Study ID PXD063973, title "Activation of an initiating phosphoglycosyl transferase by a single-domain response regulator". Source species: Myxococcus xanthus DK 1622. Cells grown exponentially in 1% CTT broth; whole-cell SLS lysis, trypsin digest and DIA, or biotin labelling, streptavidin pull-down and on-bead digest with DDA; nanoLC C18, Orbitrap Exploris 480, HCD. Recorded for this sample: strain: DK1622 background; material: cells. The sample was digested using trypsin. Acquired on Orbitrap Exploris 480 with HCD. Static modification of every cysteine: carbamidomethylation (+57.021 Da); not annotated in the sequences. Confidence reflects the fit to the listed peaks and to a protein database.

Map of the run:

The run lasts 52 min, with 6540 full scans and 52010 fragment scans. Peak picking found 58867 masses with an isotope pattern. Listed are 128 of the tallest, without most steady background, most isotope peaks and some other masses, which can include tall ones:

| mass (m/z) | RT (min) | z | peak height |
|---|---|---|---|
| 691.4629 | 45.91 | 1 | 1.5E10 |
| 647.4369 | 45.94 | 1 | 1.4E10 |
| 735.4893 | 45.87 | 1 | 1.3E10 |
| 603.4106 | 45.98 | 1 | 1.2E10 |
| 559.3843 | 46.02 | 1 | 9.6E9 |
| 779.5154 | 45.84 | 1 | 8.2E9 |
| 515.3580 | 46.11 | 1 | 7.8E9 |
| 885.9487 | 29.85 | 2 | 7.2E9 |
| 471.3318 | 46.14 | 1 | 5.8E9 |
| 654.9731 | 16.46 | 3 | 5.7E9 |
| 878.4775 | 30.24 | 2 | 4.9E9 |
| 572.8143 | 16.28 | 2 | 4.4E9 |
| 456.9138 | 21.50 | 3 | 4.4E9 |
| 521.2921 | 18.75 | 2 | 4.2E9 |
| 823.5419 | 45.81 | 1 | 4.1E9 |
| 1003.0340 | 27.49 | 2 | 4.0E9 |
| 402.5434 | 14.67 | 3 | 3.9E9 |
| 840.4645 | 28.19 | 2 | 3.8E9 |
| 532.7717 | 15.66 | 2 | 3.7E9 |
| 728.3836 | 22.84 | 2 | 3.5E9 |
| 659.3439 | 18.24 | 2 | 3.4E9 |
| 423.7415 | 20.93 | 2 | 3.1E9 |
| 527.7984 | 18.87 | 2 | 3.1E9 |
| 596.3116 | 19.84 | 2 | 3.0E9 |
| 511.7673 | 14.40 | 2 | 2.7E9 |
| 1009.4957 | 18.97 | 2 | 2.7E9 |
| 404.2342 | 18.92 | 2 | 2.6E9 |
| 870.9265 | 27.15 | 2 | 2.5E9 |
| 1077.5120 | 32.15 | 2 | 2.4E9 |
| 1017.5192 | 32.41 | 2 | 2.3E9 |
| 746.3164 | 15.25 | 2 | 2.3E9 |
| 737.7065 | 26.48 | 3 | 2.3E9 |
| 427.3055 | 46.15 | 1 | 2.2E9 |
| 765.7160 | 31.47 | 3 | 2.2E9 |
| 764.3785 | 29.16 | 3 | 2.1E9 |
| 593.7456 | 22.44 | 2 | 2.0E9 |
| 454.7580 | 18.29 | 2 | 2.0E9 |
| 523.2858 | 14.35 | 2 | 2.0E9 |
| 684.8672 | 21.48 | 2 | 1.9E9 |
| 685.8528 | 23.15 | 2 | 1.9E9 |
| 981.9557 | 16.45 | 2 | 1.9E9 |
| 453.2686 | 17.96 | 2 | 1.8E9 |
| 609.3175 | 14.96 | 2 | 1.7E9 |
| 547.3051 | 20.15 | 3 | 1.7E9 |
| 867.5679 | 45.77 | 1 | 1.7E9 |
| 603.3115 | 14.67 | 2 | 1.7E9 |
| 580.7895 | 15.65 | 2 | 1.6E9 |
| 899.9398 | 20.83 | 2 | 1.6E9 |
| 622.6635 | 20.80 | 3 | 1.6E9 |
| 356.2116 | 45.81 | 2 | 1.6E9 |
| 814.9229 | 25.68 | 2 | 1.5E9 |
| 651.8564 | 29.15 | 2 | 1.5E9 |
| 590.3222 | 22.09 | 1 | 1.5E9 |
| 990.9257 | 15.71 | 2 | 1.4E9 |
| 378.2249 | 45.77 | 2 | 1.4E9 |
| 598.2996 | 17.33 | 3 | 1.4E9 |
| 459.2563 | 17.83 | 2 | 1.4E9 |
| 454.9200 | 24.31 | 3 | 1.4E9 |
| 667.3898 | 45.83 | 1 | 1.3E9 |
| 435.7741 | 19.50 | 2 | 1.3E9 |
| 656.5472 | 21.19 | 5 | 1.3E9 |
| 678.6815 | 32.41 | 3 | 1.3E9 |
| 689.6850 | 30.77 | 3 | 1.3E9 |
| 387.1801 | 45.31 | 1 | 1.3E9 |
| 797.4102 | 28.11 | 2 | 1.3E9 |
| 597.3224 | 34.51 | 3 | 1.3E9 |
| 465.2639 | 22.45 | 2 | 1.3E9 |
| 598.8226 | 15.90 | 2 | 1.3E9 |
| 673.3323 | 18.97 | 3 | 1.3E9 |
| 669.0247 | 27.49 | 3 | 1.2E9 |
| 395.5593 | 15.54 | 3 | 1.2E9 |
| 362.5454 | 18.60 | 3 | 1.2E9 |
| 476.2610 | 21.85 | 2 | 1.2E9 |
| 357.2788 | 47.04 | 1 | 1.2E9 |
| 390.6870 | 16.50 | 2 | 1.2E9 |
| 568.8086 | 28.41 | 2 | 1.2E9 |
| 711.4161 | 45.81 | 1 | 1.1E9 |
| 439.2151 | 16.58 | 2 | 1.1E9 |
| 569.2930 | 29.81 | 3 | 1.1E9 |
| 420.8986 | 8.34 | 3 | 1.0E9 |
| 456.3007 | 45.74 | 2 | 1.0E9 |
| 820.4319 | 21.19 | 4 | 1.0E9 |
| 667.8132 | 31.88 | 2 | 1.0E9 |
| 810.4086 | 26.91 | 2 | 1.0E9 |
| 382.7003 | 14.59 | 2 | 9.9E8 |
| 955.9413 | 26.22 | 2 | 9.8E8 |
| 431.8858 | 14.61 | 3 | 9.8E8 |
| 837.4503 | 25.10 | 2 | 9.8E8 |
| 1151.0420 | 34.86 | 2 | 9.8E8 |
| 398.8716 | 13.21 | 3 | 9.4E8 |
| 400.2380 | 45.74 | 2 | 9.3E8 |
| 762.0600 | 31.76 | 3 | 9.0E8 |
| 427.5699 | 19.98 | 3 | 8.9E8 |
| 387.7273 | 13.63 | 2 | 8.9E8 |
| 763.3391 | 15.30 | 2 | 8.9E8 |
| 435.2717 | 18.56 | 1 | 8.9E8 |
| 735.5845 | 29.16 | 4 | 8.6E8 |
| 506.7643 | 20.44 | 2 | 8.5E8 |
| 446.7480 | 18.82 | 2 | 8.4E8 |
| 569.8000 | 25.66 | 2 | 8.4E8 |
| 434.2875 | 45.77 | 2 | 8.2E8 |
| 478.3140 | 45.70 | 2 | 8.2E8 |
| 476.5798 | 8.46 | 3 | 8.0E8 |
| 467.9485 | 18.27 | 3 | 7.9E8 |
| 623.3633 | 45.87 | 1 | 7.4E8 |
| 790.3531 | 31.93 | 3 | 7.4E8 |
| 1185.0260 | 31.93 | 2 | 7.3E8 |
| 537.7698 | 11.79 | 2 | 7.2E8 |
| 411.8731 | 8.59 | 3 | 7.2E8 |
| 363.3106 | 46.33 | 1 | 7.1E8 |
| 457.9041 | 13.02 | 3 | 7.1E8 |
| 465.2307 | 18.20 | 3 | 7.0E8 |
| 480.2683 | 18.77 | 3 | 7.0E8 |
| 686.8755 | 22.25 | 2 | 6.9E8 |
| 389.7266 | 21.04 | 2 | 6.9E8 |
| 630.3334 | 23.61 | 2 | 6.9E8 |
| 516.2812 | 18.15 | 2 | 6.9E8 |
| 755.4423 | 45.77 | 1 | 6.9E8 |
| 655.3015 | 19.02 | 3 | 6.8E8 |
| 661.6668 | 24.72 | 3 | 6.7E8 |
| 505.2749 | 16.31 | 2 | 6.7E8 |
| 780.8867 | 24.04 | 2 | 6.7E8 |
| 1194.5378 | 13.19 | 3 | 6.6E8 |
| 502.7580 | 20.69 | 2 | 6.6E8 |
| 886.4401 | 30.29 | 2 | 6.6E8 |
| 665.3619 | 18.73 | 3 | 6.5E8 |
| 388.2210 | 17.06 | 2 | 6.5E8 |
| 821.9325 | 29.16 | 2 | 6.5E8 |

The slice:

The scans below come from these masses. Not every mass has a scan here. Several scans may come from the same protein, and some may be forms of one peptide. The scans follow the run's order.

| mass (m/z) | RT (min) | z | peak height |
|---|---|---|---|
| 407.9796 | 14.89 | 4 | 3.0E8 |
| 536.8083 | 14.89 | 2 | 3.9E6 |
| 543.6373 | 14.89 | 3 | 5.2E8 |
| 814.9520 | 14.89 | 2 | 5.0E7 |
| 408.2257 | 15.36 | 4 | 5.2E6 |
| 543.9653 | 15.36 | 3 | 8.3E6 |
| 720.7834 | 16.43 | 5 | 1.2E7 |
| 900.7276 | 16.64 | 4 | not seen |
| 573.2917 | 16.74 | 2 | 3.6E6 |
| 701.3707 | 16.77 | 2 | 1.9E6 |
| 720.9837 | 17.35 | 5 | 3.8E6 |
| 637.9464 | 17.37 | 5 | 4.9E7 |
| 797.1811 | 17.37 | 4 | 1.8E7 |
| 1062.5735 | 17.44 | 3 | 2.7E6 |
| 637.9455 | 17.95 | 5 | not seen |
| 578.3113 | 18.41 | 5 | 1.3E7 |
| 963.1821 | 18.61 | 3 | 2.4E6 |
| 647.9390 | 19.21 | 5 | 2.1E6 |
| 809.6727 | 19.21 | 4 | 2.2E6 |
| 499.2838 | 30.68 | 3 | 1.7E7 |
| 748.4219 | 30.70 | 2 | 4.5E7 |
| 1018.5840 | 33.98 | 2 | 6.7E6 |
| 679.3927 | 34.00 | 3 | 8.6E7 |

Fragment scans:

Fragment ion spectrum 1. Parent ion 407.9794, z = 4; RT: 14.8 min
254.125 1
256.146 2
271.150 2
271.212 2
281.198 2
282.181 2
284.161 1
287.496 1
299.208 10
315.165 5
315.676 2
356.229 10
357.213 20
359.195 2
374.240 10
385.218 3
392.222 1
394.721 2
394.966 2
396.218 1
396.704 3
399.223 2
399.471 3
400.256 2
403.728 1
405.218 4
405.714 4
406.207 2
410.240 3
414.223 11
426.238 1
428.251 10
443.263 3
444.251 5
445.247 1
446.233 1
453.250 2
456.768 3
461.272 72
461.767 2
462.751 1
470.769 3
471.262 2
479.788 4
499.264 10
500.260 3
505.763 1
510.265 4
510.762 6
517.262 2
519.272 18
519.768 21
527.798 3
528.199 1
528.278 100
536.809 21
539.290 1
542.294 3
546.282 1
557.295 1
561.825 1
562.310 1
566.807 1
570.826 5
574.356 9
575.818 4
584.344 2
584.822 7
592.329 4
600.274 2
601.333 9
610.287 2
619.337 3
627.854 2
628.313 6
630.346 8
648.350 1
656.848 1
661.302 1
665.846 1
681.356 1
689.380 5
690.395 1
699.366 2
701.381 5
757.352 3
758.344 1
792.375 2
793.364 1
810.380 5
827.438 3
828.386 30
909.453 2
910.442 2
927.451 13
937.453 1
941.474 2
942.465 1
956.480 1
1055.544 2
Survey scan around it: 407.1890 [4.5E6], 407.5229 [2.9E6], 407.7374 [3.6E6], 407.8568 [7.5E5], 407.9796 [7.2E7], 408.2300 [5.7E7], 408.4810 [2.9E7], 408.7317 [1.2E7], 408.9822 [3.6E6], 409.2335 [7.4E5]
Shortlist:
* KVAEENRLDISQVK (prob. 99%)
Source protein: Dihydrolipoyllysine-residue succinyltransferase component of 2-oxoglutarate dehydrogenase complex (sucB, Q1CZK2)
Assignments: 528.278: b9^2 | 461.272: y4 | 536.809: y9^2 | 519.768: b9-NH3^2 | 357.213: y3-NH3 | 519.272: b9-H2O^2 | 414.223: b7^2 | 428.251: b4 | 356.229: y3-H2O | 299.208: b3 | 499.264: internal NRLD | 374.240: y3 | 601.333: y10^2 | 574.356: y5 | 584.822: b10^2 | 689.380: y6 | 315.165: internal SQV | 444.251: y4-NH3 | 592.329: y10-H2O^2 | 405.218: b7-H2O^2 | 479.788: y8^2 | 575.818: b10-H2O^2 | 470.769: b8^2 | 385.218: internal RLD | 410.240: b4-H2O | 827.438: b7 | 619.337: b11-H2O^2 | 443.263: y4-H2O | 281.198: b3-H2O | 271.212: a3 | 1055.544: b9 | 400.256: a4 | 271.150: internal NR | 282.181: b3-NH3 | 656.848: y11-H2O^2 | 403.728: p-NH3^4 | 557.295: b5 | 665.846: y11^2
Probably co-isolated: IALASPDK (2+), giving 359.195: y3 | 517.262: y5 | 630.346: y6 | 701.381: y7

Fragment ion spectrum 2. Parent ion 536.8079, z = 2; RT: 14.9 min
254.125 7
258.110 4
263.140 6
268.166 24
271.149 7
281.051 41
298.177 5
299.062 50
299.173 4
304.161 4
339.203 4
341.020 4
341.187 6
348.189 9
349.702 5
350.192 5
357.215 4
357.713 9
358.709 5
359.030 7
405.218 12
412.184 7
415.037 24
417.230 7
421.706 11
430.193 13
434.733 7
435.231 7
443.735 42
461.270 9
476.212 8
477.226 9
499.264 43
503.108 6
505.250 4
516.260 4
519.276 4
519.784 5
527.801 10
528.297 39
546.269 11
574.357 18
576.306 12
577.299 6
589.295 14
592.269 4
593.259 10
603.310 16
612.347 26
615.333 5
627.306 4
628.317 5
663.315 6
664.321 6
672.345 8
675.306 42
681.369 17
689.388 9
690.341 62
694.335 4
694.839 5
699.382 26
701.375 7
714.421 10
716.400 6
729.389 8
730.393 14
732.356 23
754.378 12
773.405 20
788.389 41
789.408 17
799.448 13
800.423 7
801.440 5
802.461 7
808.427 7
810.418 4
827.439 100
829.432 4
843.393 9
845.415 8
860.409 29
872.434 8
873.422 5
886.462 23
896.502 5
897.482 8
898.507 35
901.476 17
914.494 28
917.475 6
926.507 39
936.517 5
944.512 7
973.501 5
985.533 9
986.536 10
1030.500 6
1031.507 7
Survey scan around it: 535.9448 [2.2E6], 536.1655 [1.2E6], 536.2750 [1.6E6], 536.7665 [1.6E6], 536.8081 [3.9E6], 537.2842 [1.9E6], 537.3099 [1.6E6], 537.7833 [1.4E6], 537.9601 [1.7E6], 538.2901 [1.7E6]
Against scan 1, the neutral mass is about 556.29 Da lighter. The two peak together, so the shorter may have broken off the longer in the ion source. Shared peaks include that scan's y4, y5 and y6. Shifted by that mass: that scan's b7 to 271.149 (b2 here), b9 to 499.264 (b4 here).
Shortlist:
* NRLDISQVK (prob. 99%)
Source protein: Dihydrolipoyllysine-residue succinyltransferase component of 2-oxoglutarate dehydrogenase complex (sucB, Q1CZK2)
Assignments: 827.439: b7 | 499.264: b4 | 926.507: b8 | 528.297: p-NH3^2 | 898.507: a8 | 699.382: b6 | 612.347: b5 | 574.357: y5 | 681.369: b6-H2O | 799.448: a7 | 405.218: b7-H2O^2 | 527.801: p-H2O^2 | 461.270: y4 | 689.388: y6 | 672.345: y6-NH3 | 802.461: y7 | 271.149: b2 | 254.125: b2-NH3 | 341.187: b6-H2O^2 | 350.192: b6^2 | 810.418: b7-NH3 | 357.215: y3-NH3

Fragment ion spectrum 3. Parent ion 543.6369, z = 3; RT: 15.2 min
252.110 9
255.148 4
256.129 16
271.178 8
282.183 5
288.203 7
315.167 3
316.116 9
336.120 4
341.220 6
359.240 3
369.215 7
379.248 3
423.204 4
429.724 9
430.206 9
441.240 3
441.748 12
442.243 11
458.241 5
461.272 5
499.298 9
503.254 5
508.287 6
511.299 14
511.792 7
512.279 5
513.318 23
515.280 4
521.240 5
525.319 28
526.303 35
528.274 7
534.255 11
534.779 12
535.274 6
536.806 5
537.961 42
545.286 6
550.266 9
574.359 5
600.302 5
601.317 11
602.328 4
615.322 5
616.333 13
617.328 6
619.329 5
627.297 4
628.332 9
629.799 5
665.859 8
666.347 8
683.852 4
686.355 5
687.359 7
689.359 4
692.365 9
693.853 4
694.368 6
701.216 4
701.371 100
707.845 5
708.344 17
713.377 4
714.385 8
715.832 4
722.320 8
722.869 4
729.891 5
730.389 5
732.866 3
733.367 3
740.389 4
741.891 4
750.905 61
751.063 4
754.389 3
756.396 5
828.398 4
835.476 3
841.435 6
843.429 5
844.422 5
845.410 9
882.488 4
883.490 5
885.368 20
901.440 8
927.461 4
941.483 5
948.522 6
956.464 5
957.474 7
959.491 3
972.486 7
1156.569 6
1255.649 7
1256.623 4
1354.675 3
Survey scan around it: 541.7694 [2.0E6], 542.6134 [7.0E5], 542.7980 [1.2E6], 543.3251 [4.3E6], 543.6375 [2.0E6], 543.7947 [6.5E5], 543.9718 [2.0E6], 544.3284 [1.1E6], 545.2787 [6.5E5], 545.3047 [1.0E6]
Same neutral mass as scan 1, in a different charge state and at about the same time. Shared peaks include scan 1's b9^2, y4, y5, y9^2 and y11^2.
Shortlist:
* KVAEENRLDISQVK (prob. 99%)
Source protein: Dihydrolipoyllysine-residue succinyltransferase component of 2-oxoglutarate dehydrogenase complex (sucB, Q1CZK2)
Assignments: 701.371: y12^2 | 750.905: y13^2 | 537.961: p-NH3^3 | 692.365: b12^2 | 628.332: b11^2 | 665.859: y11^2 | 1255.649: b11 | 528.274: b9^2 | 536.806: y9^2 | 574.359: y5 | 461.272: y4 | 619.329: b11-H2O^2 | 282.183: b3-NH3 | 741.891: b13^2 | 683.852: b12-NH3^2 | 315.167: internal SQV

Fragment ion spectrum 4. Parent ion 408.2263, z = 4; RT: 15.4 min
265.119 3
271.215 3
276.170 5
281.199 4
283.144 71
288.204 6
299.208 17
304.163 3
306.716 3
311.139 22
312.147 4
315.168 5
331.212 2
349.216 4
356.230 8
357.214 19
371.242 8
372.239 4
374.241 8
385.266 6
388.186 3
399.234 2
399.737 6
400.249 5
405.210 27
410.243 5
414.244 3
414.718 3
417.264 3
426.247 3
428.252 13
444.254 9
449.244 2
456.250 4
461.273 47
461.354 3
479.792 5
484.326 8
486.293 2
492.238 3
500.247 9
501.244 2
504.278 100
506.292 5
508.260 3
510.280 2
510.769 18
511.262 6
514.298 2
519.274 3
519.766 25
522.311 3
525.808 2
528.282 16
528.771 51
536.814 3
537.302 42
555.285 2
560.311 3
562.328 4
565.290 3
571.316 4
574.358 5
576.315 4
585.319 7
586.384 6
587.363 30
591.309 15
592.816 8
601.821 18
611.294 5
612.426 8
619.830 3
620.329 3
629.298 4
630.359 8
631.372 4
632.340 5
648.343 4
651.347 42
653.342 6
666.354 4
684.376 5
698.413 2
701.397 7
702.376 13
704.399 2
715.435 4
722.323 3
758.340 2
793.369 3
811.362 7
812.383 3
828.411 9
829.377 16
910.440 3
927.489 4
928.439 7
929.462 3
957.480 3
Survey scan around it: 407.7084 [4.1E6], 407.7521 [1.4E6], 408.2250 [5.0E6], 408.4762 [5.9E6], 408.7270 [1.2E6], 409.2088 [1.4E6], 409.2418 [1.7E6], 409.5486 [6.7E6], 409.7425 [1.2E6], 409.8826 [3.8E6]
Relative to scan 3, the neutral mass is about 0.99 Da heavier. Recurring here: scan 3's y4 and y5. Shifted by that mass, divided by the ion's charge: scan 3's b9^2 to 528.771, y9^2 to 537.302, y11^2 to 666.354.
Shortlist:
* KVAEEN[Deamidated]RLDISQVK (prob. 98%)
Source protein: Dihydrolipoyllysine-residue succinyltransferase component of 2-oxoglutarate dehydrogenase complex (sucB, Q1CZK2)
Assignments: 528.771: b9^2 | 461.273: y4 | 537.302: y9^2 | 519.766: b9-H2O^2 | 357.214: y3-NH3 | 601.821: y10^2 | 299.208: b3 | 428.252: b4 | 828.411: b7 | 500.247: internal N[Deamidated]RLD | 592.816: y10-H2O^2 | 374.241: y3 | 356.230: y3-H2O | 585.319: b10^2 | 574.358: y5 | 479.792: y8^2 | 315.168: internal SQV | 410.243: b4-H2O | 281.199: b3-H2O | 576.315: b10-H2O^2 | 666.354: y11^2 | 271.215: a3 | 620.329: b11-H2O^2 13C | 619.830: b11-H2O^2 | 414.718: b7^2

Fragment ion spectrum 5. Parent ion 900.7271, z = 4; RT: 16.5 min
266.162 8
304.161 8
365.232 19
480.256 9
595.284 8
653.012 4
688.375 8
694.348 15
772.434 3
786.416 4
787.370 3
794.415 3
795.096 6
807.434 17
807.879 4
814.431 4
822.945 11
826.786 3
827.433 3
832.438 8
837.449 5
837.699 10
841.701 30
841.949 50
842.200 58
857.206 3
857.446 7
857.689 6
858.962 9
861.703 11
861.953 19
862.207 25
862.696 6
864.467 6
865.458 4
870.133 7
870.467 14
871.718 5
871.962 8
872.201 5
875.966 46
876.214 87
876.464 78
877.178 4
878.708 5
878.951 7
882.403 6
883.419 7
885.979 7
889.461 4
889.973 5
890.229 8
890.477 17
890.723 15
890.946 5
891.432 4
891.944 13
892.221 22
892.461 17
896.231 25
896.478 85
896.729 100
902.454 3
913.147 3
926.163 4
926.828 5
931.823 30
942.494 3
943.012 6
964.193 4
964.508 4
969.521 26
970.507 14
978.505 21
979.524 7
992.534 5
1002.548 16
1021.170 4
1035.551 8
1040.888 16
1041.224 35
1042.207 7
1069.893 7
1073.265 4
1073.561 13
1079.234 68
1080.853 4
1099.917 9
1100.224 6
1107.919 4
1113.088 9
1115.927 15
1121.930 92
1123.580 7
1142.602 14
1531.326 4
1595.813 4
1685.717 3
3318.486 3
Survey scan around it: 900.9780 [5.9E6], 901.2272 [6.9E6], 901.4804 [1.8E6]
Shortlist:
* VHKDDVLGQLNRPATPAAPAQPAGPRPNAAREER (prob. 90%)
Source protein: Dihydrolipoyllysine-residue succinyltransferase component of 2-oxoglutarate dehydrogenase complex (sucB, Q1CZK2)
Assignments: 896.729: p-NH3^4 13C | 1121.930: y32^3 | 876.214: y33^4 13C | 896.478: p-NH3^4 | 876.464: y33^4 13C2 | 1079.234: y31^3 | 842.200: y32^4 13C2 | 841.949: y32^4 13C | 875.966: y33^4 | 1041.224: y30^3 13C | 841.701: y32^4 | 931.823: y27^3 | 969.521: y28^3 | 896.231: p-H2O^4 | 978.505: y19^2 | 365.232: b3 | 807.434: b7 | 1002.548: y29^3 | 1040.888: y30^3 | 694.348: b6 | 870.467: y25^3 13C | 1142.602: b33^3 | 822.945: b15^2 | 480.256: b4 | 858.962: y16^2 | 1113.088: y22^2 | 595.284: b5 | 832.438: y24^3 | 688.375: b12^2 | 304.161: y2 | 870.133: y25^3 | 864.467: b8 | 992.534: b9 | 814.431: b15-NH3^2 | 794.415: y23^3 | 772.434: b14^2 | 942.494: b18^2

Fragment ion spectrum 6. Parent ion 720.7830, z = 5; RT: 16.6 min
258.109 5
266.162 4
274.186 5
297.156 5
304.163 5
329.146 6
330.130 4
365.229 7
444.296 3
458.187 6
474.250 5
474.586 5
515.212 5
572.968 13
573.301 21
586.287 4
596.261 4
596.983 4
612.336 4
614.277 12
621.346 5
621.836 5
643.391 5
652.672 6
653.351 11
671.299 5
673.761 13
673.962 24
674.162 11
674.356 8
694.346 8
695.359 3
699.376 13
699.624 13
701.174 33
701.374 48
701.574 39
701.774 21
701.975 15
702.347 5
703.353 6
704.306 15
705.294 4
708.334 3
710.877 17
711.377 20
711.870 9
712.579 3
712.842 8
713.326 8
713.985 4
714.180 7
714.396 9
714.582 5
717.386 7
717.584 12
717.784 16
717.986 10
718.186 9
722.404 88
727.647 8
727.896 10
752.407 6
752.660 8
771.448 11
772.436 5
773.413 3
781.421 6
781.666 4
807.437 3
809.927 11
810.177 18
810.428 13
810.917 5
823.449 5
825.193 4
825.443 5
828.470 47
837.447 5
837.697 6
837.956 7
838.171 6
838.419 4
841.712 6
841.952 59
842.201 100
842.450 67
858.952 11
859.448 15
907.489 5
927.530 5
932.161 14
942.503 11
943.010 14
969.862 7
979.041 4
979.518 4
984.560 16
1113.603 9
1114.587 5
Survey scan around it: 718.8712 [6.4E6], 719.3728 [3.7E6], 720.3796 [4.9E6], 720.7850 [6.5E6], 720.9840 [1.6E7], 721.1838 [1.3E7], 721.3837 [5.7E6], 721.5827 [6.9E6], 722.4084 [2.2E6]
The same neutral mass as scan 5, at another charge and at about the same time. The peaks in common include that scan's b3, b6, b7, b14^2, b18^2, y2 and y16^2.
Shortlist:
* VHKDDVLGQLNRPATPAAPAQPAGPRPNAAREER (prob. 90%)
Source protein: Dihydrolipoyllysine-residue succinyltransferase component of 2-oxoglutarate dehydrogenase complex (sucB, Q1CZK2)
Assignments: 573.301: y16^3 13C | 711.377: y13^2 13C | 710.877: y13^2 | 717.784: p-NH3^5 13C2 | 859.448: y16^2 13C | 943.010: b18^2 13C | 572.968: y16^3 | 810.428: y15^2 | 717.584: p-NH3^5 13C | 858.952: y16^2 | 942.503: b18^2 | 653.351: y12-H2O^2 | 727.896: b13-H2O^2 | 717.986: p-NH3^5 13C3 | 694.346: b6 | 365.229: b3 | 717.386: p-NH3^5 | 652.672: y19^3 | 702.347: y13-NH3^2 | 474.586: y13^3 13C | 772.436: b14^2 | 304.163: y2 | 474.250: y13^3 | 807.437: b7

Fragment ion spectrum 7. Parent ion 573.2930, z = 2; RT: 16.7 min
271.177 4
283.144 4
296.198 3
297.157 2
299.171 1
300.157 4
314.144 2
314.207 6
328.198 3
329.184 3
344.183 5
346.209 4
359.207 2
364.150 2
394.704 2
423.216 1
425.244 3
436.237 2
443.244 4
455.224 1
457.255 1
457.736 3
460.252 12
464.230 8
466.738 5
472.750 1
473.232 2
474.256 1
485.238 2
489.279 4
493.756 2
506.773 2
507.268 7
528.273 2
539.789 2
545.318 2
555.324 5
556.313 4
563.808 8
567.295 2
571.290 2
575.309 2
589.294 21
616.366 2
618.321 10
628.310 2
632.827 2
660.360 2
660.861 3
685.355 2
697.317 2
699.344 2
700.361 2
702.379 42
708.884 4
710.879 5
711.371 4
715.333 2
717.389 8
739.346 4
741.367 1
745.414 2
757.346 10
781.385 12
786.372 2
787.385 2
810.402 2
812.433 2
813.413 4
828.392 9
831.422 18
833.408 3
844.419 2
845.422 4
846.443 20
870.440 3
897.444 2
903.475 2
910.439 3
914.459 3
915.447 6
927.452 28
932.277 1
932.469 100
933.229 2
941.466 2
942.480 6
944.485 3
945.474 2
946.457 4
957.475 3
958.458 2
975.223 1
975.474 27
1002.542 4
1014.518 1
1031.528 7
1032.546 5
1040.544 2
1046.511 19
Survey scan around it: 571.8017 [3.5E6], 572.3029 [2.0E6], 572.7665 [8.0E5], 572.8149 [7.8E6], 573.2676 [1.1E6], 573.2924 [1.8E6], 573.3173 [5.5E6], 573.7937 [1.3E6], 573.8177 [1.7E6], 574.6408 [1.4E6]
Shortlist:
* VAEENRLDIS (prob. 99%)
Source protein: Dihydrolipoyllysine-residue succinyltransferase component of 2-oxoglutarate dehydrogenase complex (sucB, Q1CZK2)
Assignments: 927.452: b8 | 975.474: y8 | 846.443: y7 | 1046.511: y9 | 717.389: y6 | 464.230: b8^2 | 300.157: b3 | 910.439: b8-NH3 | 957.475: y8-H2O | 812.433: b7 | 699.344: b6 | 700.361: y6-NH3 | 1040.544: b9 | 958.458: y8-NH3 | 455.224: b8-H2O^2

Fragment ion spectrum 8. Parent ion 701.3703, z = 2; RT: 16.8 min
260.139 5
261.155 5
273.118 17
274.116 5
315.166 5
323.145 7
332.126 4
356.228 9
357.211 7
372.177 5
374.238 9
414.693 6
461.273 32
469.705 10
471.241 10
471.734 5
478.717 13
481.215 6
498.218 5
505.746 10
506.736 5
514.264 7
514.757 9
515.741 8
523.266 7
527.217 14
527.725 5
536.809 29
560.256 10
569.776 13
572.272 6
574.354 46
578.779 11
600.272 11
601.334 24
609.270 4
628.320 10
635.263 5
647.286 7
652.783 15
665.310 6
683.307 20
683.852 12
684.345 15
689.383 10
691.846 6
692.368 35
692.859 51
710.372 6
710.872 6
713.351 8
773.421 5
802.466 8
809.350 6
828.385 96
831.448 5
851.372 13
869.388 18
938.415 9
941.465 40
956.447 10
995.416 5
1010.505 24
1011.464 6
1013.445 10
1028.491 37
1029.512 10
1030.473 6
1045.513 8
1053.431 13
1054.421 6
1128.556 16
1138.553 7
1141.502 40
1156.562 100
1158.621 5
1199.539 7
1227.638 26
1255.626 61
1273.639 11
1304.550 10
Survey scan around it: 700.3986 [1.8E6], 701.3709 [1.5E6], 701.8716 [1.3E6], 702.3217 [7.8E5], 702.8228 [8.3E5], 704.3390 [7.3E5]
Compared with scan 1, this peptide measures about 227.16 Da lighter. Shared peaks include scan 1's y3, y4, y5, y6, y9^2 and y10^2. Shifted by that mass, divided by the ion's charge: that scan's b7 to 600.272 (b5 here), b9 to 828.385 (b7 here), b9^2 to 414.693 (b7^2 here), b10^2 to 471.241 (b8^2 here).
Shortlist:
* AEENRLDISQVK (prob. 99%)
Source protein: Dihydrolipoyllysine-residue succinyltransferase component of 2-oxoglutarate dehydrogenase complex (sucB, Q1CZK2)
Assignments: 1156.562: b10 | 828.385: b7 | 1255.626: b11 | 692.859: p-NH3^2 | 574.354: y5 | 941.465: b8 | 1028.491: b9 | 692.368: p-H2O^2 | 461.273: y4 | 536.809: y9^2 | 1227.638: a11 | 601.334: y10^2 | 1010.505: b9-H2O | 1128.556: a10 | 569.776: b10-H2O^2 | 578.779: b10^2 | 600.272: b5 | 689.383: y6 | 471.241: b8^2 | 505.746: b9-H2O^2 | 628.320: b11^2 | 356.228: y3-H2O | 514.757: b9^2 | 374.238: y3 | 802.466: y7 | 713.351: b6 | 1138.553: b10-H2O | 357.211: y3-NH3 | 414.693: b7^2 | 1011.464: b9-NH3 | 315.166: internal SQV

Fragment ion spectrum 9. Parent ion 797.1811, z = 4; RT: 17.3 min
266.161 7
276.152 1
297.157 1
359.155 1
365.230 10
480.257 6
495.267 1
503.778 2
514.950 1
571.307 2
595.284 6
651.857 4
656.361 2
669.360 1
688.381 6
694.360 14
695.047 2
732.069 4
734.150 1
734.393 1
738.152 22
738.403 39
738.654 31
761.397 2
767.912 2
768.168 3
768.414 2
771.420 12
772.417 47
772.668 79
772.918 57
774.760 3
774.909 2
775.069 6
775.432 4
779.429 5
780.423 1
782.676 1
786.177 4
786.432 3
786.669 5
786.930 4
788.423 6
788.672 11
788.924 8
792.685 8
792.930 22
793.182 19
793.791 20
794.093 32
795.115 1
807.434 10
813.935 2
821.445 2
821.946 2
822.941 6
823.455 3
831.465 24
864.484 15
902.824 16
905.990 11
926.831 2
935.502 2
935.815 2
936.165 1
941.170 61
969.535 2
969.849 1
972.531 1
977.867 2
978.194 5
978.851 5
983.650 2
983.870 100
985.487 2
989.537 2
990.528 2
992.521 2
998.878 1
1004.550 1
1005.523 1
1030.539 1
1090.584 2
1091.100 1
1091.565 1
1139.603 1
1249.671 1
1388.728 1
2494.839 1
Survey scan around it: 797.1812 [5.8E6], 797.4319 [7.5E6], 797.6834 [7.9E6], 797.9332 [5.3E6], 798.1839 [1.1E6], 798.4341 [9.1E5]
Against scan 6, the neutral mass is about 414.18 Da lighter. Shared peaks include scan 6's b3, b6 and b7. Moved by the same mass, divided by the ion's charge: scan 6's y13^2 to 503.778 (y10^2 here), y16^2 to 651.857 (y13^2 here).
Shortlist:
* VHKDDVLGQLNRPATPAAPAQPAGPRPNAAR (prob. 99%)
Source protein: Dihydrolipoyllysine-residue succinyltransferase component of 2-oxoglutarate dehydrogenase complex (sucB, Q1CZK2)
Assignments: 983.870: y29^3 | 941.170: y28^3 | 772.918: b14^2 13C | 772.417: b14^2 | 738.403: y29^4 13C | 738.654: y29^4 13C2 | 831.465: y25^3 | 738.152: y29^4 | 792.930: p-NH3^4 | 793.182: p-NH3^4 13C | 902.824: y27^3 | 864.484: y26^3 | 694.360: b6 | 771.420: y16^2 | 905.990: y19^2 | 365.230: b3 | 807.434: b7 | 792.685: p-H2O^4 | 266.161: internal HK | 688.381: b12^2 | 595.284: b5 | 822.941: b15^2 | 480.257: b4 | 732.069: y22^3 | 651.857: y13^2 | 774.760: y23^3 | 989.537: y10-NH3 | 821.946: y17^2 | 656.361: y20^3 | 992.521: b9 | 1090.584: b21^2 | 813.935: b15-H2O^2 | 821.445: y8-NH3 | 503.778: y10^2 | 495.267: y10-NH3^2 | 1004.550: b30^3 | 297.157: internal PAQ | 359.155: internal KDD

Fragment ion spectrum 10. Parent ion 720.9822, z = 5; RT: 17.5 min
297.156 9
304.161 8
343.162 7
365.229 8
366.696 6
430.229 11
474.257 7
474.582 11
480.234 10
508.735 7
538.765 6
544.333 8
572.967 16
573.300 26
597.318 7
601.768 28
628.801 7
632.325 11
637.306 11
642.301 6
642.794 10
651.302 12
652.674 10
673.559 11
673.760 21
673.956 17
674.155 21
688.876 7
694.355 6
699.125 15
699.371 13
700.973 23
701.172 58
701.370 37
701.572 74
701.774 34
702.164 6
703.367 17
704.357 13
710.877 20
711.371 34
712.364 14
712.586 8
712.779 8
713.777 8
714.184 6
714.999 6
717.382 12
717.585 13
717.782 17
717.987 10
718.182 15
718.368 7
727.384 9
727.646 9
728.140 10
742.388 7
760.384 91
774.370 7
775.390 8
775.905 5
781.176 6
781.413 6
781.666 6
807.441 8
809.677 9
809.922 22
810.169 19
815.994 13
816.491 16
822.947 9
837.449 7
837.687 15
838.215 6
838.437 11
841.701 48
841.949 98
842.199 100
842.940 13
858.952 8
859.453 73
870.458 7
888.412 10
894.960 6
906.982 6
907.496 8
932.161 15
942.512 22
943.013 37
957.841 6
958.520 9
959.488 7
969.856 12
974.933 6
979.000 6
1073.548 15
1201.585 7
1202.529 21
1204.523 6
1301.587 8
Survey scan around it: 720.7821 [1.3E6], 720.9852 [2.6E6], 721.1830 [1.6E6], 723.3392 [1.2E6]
Relative to scan 5, this peptide measures about 1.00 Da heavier. The peaks in common include that scan's b3, b6, b7, b15^2, b18^2 and y2. Shifted by that mass, divided by the ion's charge: that scan's y16^2 to 859.453, y19^2 to 979.000, y25^3 to 870.458, y27^3 to 932.161, y28^3 to 969.856.
Shortlist:
* VHKDDVLGQLNRPATPAAPAQPAGPRPN[Deamidated]AAREER (prob. 60%)
* VHKDDVLGQLNRPATPAAPAQ[Deamidated]PAGPRPNAAREER (prob. 10%)
Source protein: Dihydrolipoyllysine-residue succinyltransferase component of 2-oxoglutarate dehydrogenase complex (sucB, Q1CZK2), if the peptide is right
Assignments (top candidate): 701.572: y33^5 13C2 | 859.453: y16^2 | 701.172: y33^5 | 701.370: y33^5 13C | 943.013: b18^2 13C | 701.774: y33^5 13C3 | 711.371: y13^2 | 573.300: y16^3 | 942.512: b18^2 | 674.155: y32^5 13C2 | 673.760: y32^5 | 673.956: y32^5 13C | 717.782: p-NH3^5 13C | 718.182: p-NH3^5 13C3 | 932.161: y27^3 | 717.585: p-NH3^5 | 969.856: y28^3 | 717.382: p-H2O^5 | 474.582: y13^3 | 717.987: p-NH3^5 13C2 | 822.947: b15^2 | 727.384: b21^3 | 304.161: y2 | 365.229: b3 | 807.441: b7 | 775.390: y14^2 | 870.458: y25^3 | 694.355: b6 | 979.000: y19^2 | 906.982: b17^2 | 894.960: y17^2

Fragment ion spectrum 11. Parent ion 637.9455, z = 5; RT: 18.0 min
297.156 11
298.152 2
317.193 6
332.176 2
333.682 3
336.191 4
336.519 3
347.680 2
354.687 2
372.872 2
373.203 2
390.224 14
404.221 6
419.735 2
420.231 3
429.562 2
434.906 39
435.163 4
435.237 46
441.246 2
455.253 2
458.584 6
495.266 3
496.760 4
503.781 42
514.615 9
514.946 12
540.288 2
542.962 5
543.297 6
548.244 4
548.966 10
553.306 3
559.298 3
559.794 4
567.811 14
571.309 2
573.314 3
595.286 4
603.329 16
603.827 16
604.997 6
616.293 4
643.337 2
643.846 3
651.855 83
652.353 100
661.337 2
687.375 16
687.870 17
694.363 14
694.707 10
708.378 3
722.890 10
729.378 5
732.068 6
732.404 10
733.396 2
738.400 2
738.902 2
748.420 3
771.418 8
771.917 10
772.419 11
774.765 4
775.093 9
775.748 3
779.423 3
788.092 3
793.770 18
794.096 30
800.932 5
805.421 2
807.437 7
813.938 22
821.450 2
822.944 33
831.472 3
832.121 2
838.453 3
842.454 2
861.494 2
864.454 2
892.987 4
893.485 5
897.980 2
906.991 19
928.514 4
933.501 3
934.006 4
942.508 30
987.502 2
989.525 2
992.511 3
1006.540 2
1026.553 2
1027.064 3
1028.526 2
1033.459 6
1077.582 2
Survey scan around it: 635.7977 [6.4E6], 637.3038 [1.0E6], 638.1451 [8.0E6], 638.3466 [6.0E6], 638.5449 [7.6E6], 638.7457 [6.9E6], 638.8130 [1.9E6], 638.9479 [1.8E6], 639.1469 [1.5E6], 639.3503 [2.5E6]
The same neutral mass as scan 9, in a different charge state. Recurring here: scan 9's b9, b14^2, b15^2, y10^2, y13^2, y16^2, y22^3 and y23^3.
Shortlist:
* VHKDDVLGQLNRPATPAAPAQPAGPRPNAAR (prob. 99%)
Source protein: Dihydrolipoyllysine-residue succinyltransferase component of 2-oxoglutarate dehydrogenase complex (sucB, Q1CZK2)
Assignments: 652.353: y13^2 13C | 651.855: y13^2 | 435.237: y13^3 13C | 503.781: y10^2 | 434.906: y13^3 | 822.944: b15^2 | 942.508: b18^2 | 813.938: b15-H2O^2 | 906.991: b17^2 | 793.770: y24^3 | 687.870: y14^2 13C | 603.827: y12^2 13C | 687.375: y14^2 | 603.329: y12^2 | 567.811: y11^2 | 514.946: y16^3 13C | 772.419: b14^2 | 297.156: internal PAQ | 771.917: y16^2 13C | 548.966: b15^3 | 722.890: y15^2 | 732.404: y22^3 13C | 514.615: y16^3 | 775.093: y23^3 13C | 771.418: y16^2 | 807.437: b7 | 604.997: b17^3 | 732.068: y22^3 | 317.193: y3 | 458.584: y14^3 | 404.221: b7^2 | 774.765: y23^3 | 934.006: b18-NH3^2 | 336.191: y10^3 | 559.794: y11-NH3^2 13C | 595.286: b5 | 496.760: b9^2 | 553.306: b10^2 | 933.501: b18-H2O^2 | 838.453: y8 | 992.511: b9 | 495.266: y10-NH3^2 | 559.298: y11-NH3^2 | 1027.064: b20^2 13C | 864.454: b8 | 643.337: y13-NH3^2 | 821.450: y8-NH3 | 419.735: y8^2 | 347.680: b6^2 | 1006.540: y10 | 1026.553: b20^2 | 989.525: y10-NH3 | 455.253: y9^2 | 897.980: b17-H2O^2

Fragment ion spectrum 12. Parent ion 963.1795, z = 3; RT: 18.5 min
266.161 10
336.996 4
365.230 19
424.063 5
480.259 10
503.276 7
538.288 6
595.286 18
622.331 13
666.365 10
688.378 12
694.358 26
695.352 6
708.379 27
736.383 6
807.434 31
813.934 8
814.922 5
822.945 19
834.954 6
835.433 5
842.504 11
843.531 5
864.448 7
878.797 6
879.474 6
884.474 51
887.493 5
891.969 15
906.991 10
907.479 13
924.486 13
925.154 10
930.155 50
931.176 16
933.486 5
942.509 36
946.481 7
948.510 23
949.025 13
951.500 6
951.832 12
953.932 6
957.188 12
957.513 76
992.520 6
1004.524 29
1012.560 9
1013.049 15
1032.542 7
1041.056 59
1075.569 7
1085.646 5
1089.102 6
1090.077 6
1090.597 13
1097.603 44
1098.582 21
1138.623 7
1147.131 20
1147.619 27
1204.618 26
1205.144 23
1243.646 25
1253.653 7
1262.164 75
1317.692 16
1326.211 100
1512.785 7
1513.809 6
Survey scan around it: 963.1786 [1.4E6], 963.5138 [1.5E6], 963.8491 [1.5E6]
Relative to scan 11, the neutral mass is about 298.17 Da lighter. The peaks in common include scan 11's b5, b7, b8, b9, b15^2, b17^2 and b18^2. Moved by the same mass, divided by the ion's charge: scan 11's y10 to 708.379 (y7 here), y14^2 to 538.288 (y11^2 here), y16^2 to 622.331 (y13^2 here).
Shortlist:
* VHKDDVLGQLNRPATPAAPAQPAGPRPN (prob. 99%)
Source protein: Dihydrolipoyllysine-residue succinyltransferase component of 2-oxoglutarate dehydrogenase complex (sucB, Q1CZK2)
Assignments: 1326.211: y26^2 | 957.513: p-NH3^3 | 1262.164: y25^2 | 1041.056: y21^2 | 884.474: y26^3 | 930.155: y27^3 | 1097.603: y22^2 | 942.509: b18^2 | 807.434: b7 | 1004.524: y10 | 708.379: y7 | 694.358: b6 | 1243.646: y13 | 948.510: y19^2 | 1147.131: y23^2 | 822.945: b15^2 | 365.230: b3 | 595.286: b5 | 1317.692: y26-NH3^2 | 891.969: y18^2 | 907.479: y9 | 622.331: y13^2 | 1090.597: b21^2 | 688.378: b12^2 | 957.188: p-H2O^3 | 480.259: b4 | 266.161: internal HK | 906.991: b17^2 | 1012.560: y20^2 | 813.934: b15-H2O^2 | 1032.542: y21-NH3^2 | 1075.569: y11 | 1253.653: y25-NH3^2 | 1138.623: y23-NH3^2 | 1512.785: y16 | 864.448: b8 | 538.288: y11^2 | 834.954: y17^2 | 992.520: b9 | 1089.102: y22-NH3^2

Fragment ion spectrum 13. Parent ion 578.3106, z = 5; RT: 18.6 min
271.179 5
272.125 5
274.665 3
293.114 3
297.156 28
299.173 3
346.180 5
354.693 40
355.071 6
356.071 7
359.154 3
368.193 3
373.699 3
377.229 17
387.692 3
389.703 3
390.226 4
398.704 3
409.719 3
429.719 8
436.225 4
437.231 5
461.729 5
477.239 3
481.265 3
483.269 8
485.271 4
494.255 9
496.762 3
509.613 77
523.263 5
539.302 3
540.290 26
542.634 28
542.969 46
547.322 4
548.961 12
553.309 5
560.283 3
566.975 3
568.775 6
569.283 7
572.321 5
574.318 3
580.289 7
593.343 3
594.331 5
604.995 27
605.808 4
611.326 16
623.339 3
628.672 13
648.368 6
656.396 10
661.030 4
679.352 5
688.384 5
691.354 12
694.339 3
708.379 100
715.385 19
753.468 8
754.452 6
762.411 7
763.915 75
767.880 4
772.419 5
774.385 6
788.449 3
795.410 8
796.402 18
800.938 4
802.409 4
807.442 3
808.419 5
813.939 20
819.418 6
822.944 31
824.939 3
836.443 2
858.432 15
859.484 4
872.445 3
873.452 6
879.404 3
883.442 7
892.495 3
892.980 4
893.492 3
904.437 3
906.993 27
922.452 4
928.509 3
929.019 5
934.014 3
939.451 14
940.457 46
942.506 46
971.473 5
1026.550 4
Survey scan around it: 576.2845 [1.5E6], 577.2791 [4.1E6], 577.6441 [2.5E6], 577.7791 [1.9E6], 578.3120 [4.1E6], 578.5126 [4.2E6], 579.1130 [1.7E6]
The same neutral mass as scan 12, at another charge and at about the same time. The peaks in common include that scan's b7, b12^2, b15^2, b17^2, b18^2 and y7.
Shortlist:
* VHKDDVLGQLNRPATPAAPAQPAGPRPN (prob. 99%)
Source protein: Dihydrolipoyllysine-residue succinyltransferase component of 2-oxoglutarate dehydrogenase complex (sucB, Q1CZK2)
Assignments: 708.379: y7 | 763.915: b14-NH3^2 | 942.506: b18^2 | 354.693: y7^2 | 822.944: b15^2 | 297.156: internal PAQ | 604.995: b17^3 | 906.993: b17^2 | 540.290: y5 | 813.939: b15-H2O^2 | 611.326: y6 | 628.672: b18^3 | 548.961: b15^3 | 691.354: y7-NH3 | 494.255: y10-NH3^2 | 483.269: y4 | 883.442: y18-NH3^2 | 819.418: y8-NH3 | 772.419: b14^2 | 553.309: b10^2 | 523.263: y5-NH3 | 346.180: y7-NH3^2 | 688.384: b12^2 | 661.030: b19^3 | 1026.550: b20^2 | 807.442: b7 | 359.154: internal KDD | 694.339: b6 | 299.173: internal LGQ | 368.193: internal APAQ | 496.762: b9^2 | 836.443: y8

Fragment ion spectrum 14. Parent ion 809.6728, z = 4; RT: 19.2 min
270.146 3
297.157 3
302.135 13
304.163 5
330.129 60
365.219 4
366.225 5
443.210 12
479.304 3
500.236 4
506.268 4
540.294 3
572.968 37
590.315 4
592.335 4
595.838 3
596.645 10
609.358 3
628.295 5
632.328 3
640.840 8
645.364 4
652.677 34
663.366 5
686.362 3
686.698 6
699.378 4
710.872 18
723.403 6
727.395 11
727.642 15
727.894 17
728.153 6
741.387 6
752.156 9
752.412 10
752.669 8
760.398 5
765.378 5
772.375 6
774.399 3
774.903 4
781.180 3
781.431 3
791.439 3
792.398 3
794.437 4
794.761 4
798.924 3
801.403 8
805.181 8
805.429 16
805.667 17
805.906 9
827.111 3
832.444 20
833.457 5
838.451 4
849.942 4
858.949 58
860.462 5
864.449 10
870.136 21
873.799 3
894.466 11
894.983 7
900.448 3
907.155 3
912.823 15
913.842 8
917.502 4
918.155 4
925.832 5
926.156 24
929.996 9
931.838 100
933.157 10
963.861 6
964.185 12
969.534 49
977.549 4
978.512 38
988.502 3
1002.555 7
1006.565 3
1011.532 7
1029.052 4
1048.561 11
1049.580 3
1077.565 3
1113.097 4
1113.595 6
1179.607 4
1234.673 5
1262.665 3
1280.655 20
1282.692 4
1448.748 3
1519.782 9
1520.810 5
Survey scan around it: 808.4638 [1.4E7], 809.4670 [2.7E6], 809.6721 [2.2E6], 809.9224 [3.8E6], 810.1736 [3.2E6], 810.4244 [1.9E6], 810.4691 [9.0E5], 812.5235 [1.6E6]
Relative to scan 6, the neutral mass is about 364.22 Da lighter. Recurring here: that scan's y2, y13^2, y16^2, y16^3 and y19^3. Moved by the same mass, divided by the ion's charge: that scan's b6 to 330.129 (b3 here), b7 to 443.210 (b4 here), b14^2 to 590.315 (b11^2 here), b18^2 to 760.398 (b15^2 here).
Shortlist:
* DDVLGQLNRPATPAAPAQPAGPRPNAAREER (prob. 99%)
Source protein: Dihydrolipoyllysine-residue succinyltransferase component of 2-oxoglutarate dehydrogenase complex (sucB, Q1CZK2)
Assignments: 931.838: y27^3 | 330.129: b3 | 858.949: y16^2 | 969.534: y28^3 | 978.512: y19^2 | 572.968: y16^3 | 652.677: y19^3 | 870.136: y25^3 | 1280.655: b12 | 832.444: y24^3 | 710.872: y13^2 | 727.894: y28^4 13C2 | 805.429: p-NH3^4 | 727.642: y28^4 13C | 912.823: y26^3 | 302.135: a3 | 443.210: b4 | 894.466: y17^2 | 727.395: y28^4 | 596.645: y17^3 | 1519.782: b15 | 929.996: y18^2 | 801.403: y15-H2O^2 | 805.181: p-H2O^4 | 640.840: b12^2 | 1011.532: b9 | 1002.555: y29^3 | 1113.595: y22^2 13C | 741.387: b7 | 686.698: y20^3 13C | 304.163: y2 | 628.295: b6 | 760.398: b15^2 | 1179.607: b11 | 774.903: y14^2 | 849.942: y16-H2O^2 | 1113.097: y22^2 | 500.236: b5 | 506.268: b9^2 | 1029.052: y20^2 | 590.315: b11^2 | 794.437: y23^3 | 632.328: b12-NH3^2 | 270.146: internal PAT | 1262.665: b12-H2O | 686.362: y20^3 | 297.157: internal PAQ | 1448.748: b14

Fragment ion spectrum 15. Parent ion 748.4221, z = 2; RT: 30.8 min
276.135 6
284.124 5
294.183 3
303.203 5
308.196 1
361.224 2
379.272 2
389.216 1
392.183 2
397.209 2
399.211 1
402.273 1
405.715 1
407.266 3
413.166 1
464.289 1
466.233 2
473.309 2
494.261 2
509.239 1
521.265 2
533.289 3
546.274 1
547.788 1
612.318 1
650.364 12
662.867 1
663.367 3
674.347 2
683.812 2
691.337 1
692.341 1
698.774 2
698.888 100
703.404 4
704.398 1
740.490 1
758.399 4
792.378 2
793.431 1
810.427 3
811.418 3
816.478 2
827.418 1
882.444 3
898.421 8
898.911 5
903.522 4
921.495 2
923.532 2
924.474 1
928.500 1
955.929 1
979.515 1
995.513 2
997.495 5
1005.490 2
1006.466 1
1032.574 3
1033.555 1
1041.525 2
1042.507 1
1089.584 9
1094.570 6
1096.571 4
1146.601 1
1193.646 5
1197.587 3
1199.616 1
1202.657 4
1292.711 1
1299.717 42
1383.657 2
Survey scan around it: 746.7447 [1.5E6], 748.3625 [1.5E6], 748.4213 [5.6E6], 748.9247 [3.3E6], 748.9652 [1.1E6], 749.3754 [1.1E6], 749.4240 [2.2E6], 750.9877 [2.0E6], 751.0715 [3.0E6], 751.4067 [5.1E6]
Shortlist:
* VPPLGESITEAVVGK (prob. 99%)
Source protein: Dihydrolipoyllysine-residue succinyltransferase component of 2-oxoglutarate dehydrogenase complex (sucB, Q1CZK2)
Assignments: 698.888: y14^2 | 1299.717: y13 | 650.364: y13^2 | 1089.584: y11 | 1094.570: b11 | 303.203: y3 | 1193.646: b12 | 903.522: y9 | 703.404: y7 | 1202.657: y12 | 294.183: b3 | 1032.574: y10 | 407.266: b4 | 473.309: y5 | 397.209: internal PLGE | 379.272: a4 | 494.261: internal PPLGE | 816.478: y8 | 308.196: internal PPL | 402.273: y4 | 1292.711: b13 | 464.289: b5
Probably co-isolated: AFGLPGGHLAPGAPADVTVVDPDAEWTVDAHQFHSR (5+), giving 276.135: b3 | 389.216: b4 | 399.211: y3 | 921.495: b10 | 1146.601: b13 | 1383.657: y11

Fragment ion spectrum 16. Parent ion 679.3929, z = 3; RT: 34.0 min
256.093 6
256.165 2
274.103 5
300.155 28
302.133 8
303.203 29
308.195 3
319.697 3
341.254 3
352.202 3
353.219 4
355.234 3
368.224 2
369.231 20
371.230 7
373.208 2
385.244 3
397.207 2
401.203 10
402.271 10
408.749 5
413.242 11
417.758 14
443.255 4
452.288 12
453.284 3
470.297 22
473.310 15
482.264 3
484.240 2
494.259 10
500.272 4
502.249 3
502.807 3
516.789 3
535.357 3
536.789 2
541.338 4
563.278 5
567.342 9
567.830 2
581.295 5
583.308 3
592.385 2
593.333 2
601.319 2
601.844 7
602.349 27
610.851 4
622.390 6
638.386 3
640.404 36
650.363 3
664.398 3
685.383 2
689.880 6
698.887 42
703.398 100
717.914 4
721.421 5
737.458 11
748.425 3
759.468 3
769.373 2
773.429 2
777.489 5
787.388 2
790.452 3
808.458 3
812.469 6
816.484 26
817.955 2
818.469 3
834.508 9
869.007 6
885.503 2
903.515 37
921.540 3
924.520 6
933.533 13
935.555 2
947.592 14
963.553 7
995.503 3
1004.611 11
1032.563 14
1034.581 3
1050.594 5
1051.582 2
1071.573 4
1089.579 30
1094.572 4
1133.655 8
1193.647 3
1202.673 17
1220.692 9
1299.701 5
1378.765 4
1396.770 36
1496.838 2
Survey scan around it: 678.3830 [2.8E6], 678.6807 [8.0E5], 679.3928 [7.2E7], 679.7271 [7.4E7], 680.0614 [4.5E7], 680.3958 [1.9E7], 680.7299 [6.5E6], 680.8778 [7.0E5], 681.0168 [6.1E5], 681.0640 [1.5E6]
Compared with scan 15, this peptide measures about 540.33 Da heavier. Recurring here: scan 15's y7, y8, y9, y10, y11, y12, y13^2 and y14^2. Moved by the same mass: scan 15's b3 to 834.508 (b8 here), b4 to 947.592 (b9 here), b5 to 1004.611 (b10 here).
Shortlist:
* AVEIKVPPLGESITEAVVGK (prob. 99%)
Source protein: Dihydrolipoyllysine-residue succinyltransferase component of 2-oxoglutarate dehydrogenase complex (sucB, Q1CZK2)
Assignments: 703.398: y7 | 698.887: y14^2 | 903.515: y9 | 640.404: b6 | 1396.770: y14 | 1089.579: y11 | 303.203: y3 | 300.155: b3 | 602.349: y6 | 816.484: y8 | 470.297: internal VEIK | 369.231: b7^2 | 1202.673: y12 | 473.310: y5 | 1032.563: y10 | 417.758: b8^2 | 947.592: b9 | 933.533: y18^2 | 737.458: b7 | 413.242: b4 | 1004.611: b10 | 494.259: internal PPLGE | 402.271: y4 | 401.203: internal TEAV | 1220.692: b12 | 834.508: b8 | 302.133: internal TEA | 1133.655: b11 | 371.230: internal EIK | 869.007: y17^2 | 812.469: y16^2 | 622.390: b6-H2O | 924.520: y18-H2O^2 | 256.093: internal GES-H2O | 689.880: y14-H2O^2 | 408.749: y8^2 | 581.295: internal PPLGES | 274.103: internal GES | 541.338: b5 | 353.219: internal EIK-H2O | 1071.573: y11-H2O | 610.851: b12^2 | 443.255: y9-H2O^2 | 1378.765: y14-H2O | 717.914: b14^2 | 650.363: y13^2 | 502.807: b10^2 | 341.254: internal IKV | 352.202: y7^2 | 385.244: y4-NH3 | 308.195: internal PPL | 516.789: y10^2 | 748.425: y15^2 | 773.429: b15-H2O^2 | 885.503: y9-H2O | 484.240: internal PLGES | 256.165: internal VVG | 685.383: y7-H2O | 397.207: internal PLGE | 817.955: b16^2

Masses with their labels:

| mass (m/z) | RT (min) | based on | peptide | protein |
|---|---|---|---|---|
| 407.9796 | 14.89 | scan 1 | KVAEENRLDISQVK | sucB |
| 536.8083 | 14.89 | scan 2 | NRLDISQVK | sucB |
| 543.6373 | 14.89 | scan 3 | KVAEENRLDISQVK | sucB |
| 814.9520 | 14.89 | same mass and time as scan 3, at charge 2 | KVAEENRLDISQVK | sucB |
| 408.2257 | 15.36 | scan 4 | KVAEEN[Deamidated]RLDISQVK | sucB |
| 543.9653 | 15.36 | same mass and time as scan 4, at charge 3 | KVAEEN[Deamidated]RLDISQVK | sucB |
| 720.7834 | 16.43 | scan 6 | VHKDDVLGQLNRPATPAAPAQPAGPRPNAAREER | sucB |
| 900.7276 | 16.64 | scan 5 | VHKDDVLGQLNRPATPAAPAQPAGPRPNAAREER | sucB |
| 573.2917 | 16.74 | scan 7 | VAEENRLDIS | sucB |
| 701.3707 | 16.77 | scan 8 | AEENRLDISQVK | sucB |
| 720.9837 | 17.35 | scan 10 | VHKDDVLGQLNRPATPAAPAQPAGPRPN[Deamidated]AAREER (uncertain) | sucB, if the peptide is right |
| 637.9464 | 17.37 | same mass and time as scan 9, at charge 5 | VHKDDVLGQLNRPATPAAPAQPAGPRPNAAR | sucB |
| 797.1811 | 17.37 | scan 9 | VHKDDVLGQLNRPATPAAPAQPAGPRPNAAR | sucB |
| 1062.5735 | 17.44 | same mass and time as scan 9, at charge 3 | VHKDDVLGQLNRPATPAAPAQPAGPRPNAAR | sucB |
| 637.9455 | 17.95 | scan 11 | VHKDDVLGQLNRPATPAAPAQPAGPRPNAAR | sucB |
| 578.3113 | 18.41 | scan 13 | VHKDDVLGQLNRPATPAAPAQPAGPRPN | sucB |
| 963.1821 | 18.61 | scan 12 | VHKDDVLGQLNRPATPAAPAQPAGPRPN | sucB |
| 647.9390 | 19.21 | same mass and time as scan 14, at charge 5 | DDVLGQLNRPATPAAPAQPAGPRPNAAREER | sucB |
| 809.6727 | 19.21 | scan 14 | DDVLGQLNRPATPAAPAQPAGPRPNAAREER | sucB |
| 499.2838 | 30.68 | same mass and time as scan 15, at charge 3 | VPPLGESITEAVVGK | sucB |
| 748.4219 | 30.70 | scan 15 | VPPLGESITEAVVGK | sucB |
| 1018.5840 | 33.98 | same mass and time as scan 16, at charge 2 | AVEIKVPPLGESITEAVVGK | sucB |
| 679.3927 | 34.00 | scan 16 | AVEIKVPPLGESITEAVVGK | sucB |

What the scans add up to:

- Scans 1, 2, 3, 4, 5, 6, 7, 8, 9, 11, 12, 13, 14, 15 and 16: 10 peptides of Dihydrolipoyllysine-residue succinyltransferase component of 2-oxoglutarate dehydrogenase complex (sucB, Q1CZK2). These scans cover residues 2-21, 117-130 and 138-171 of its 398 residues. Scan 10 may belong here too.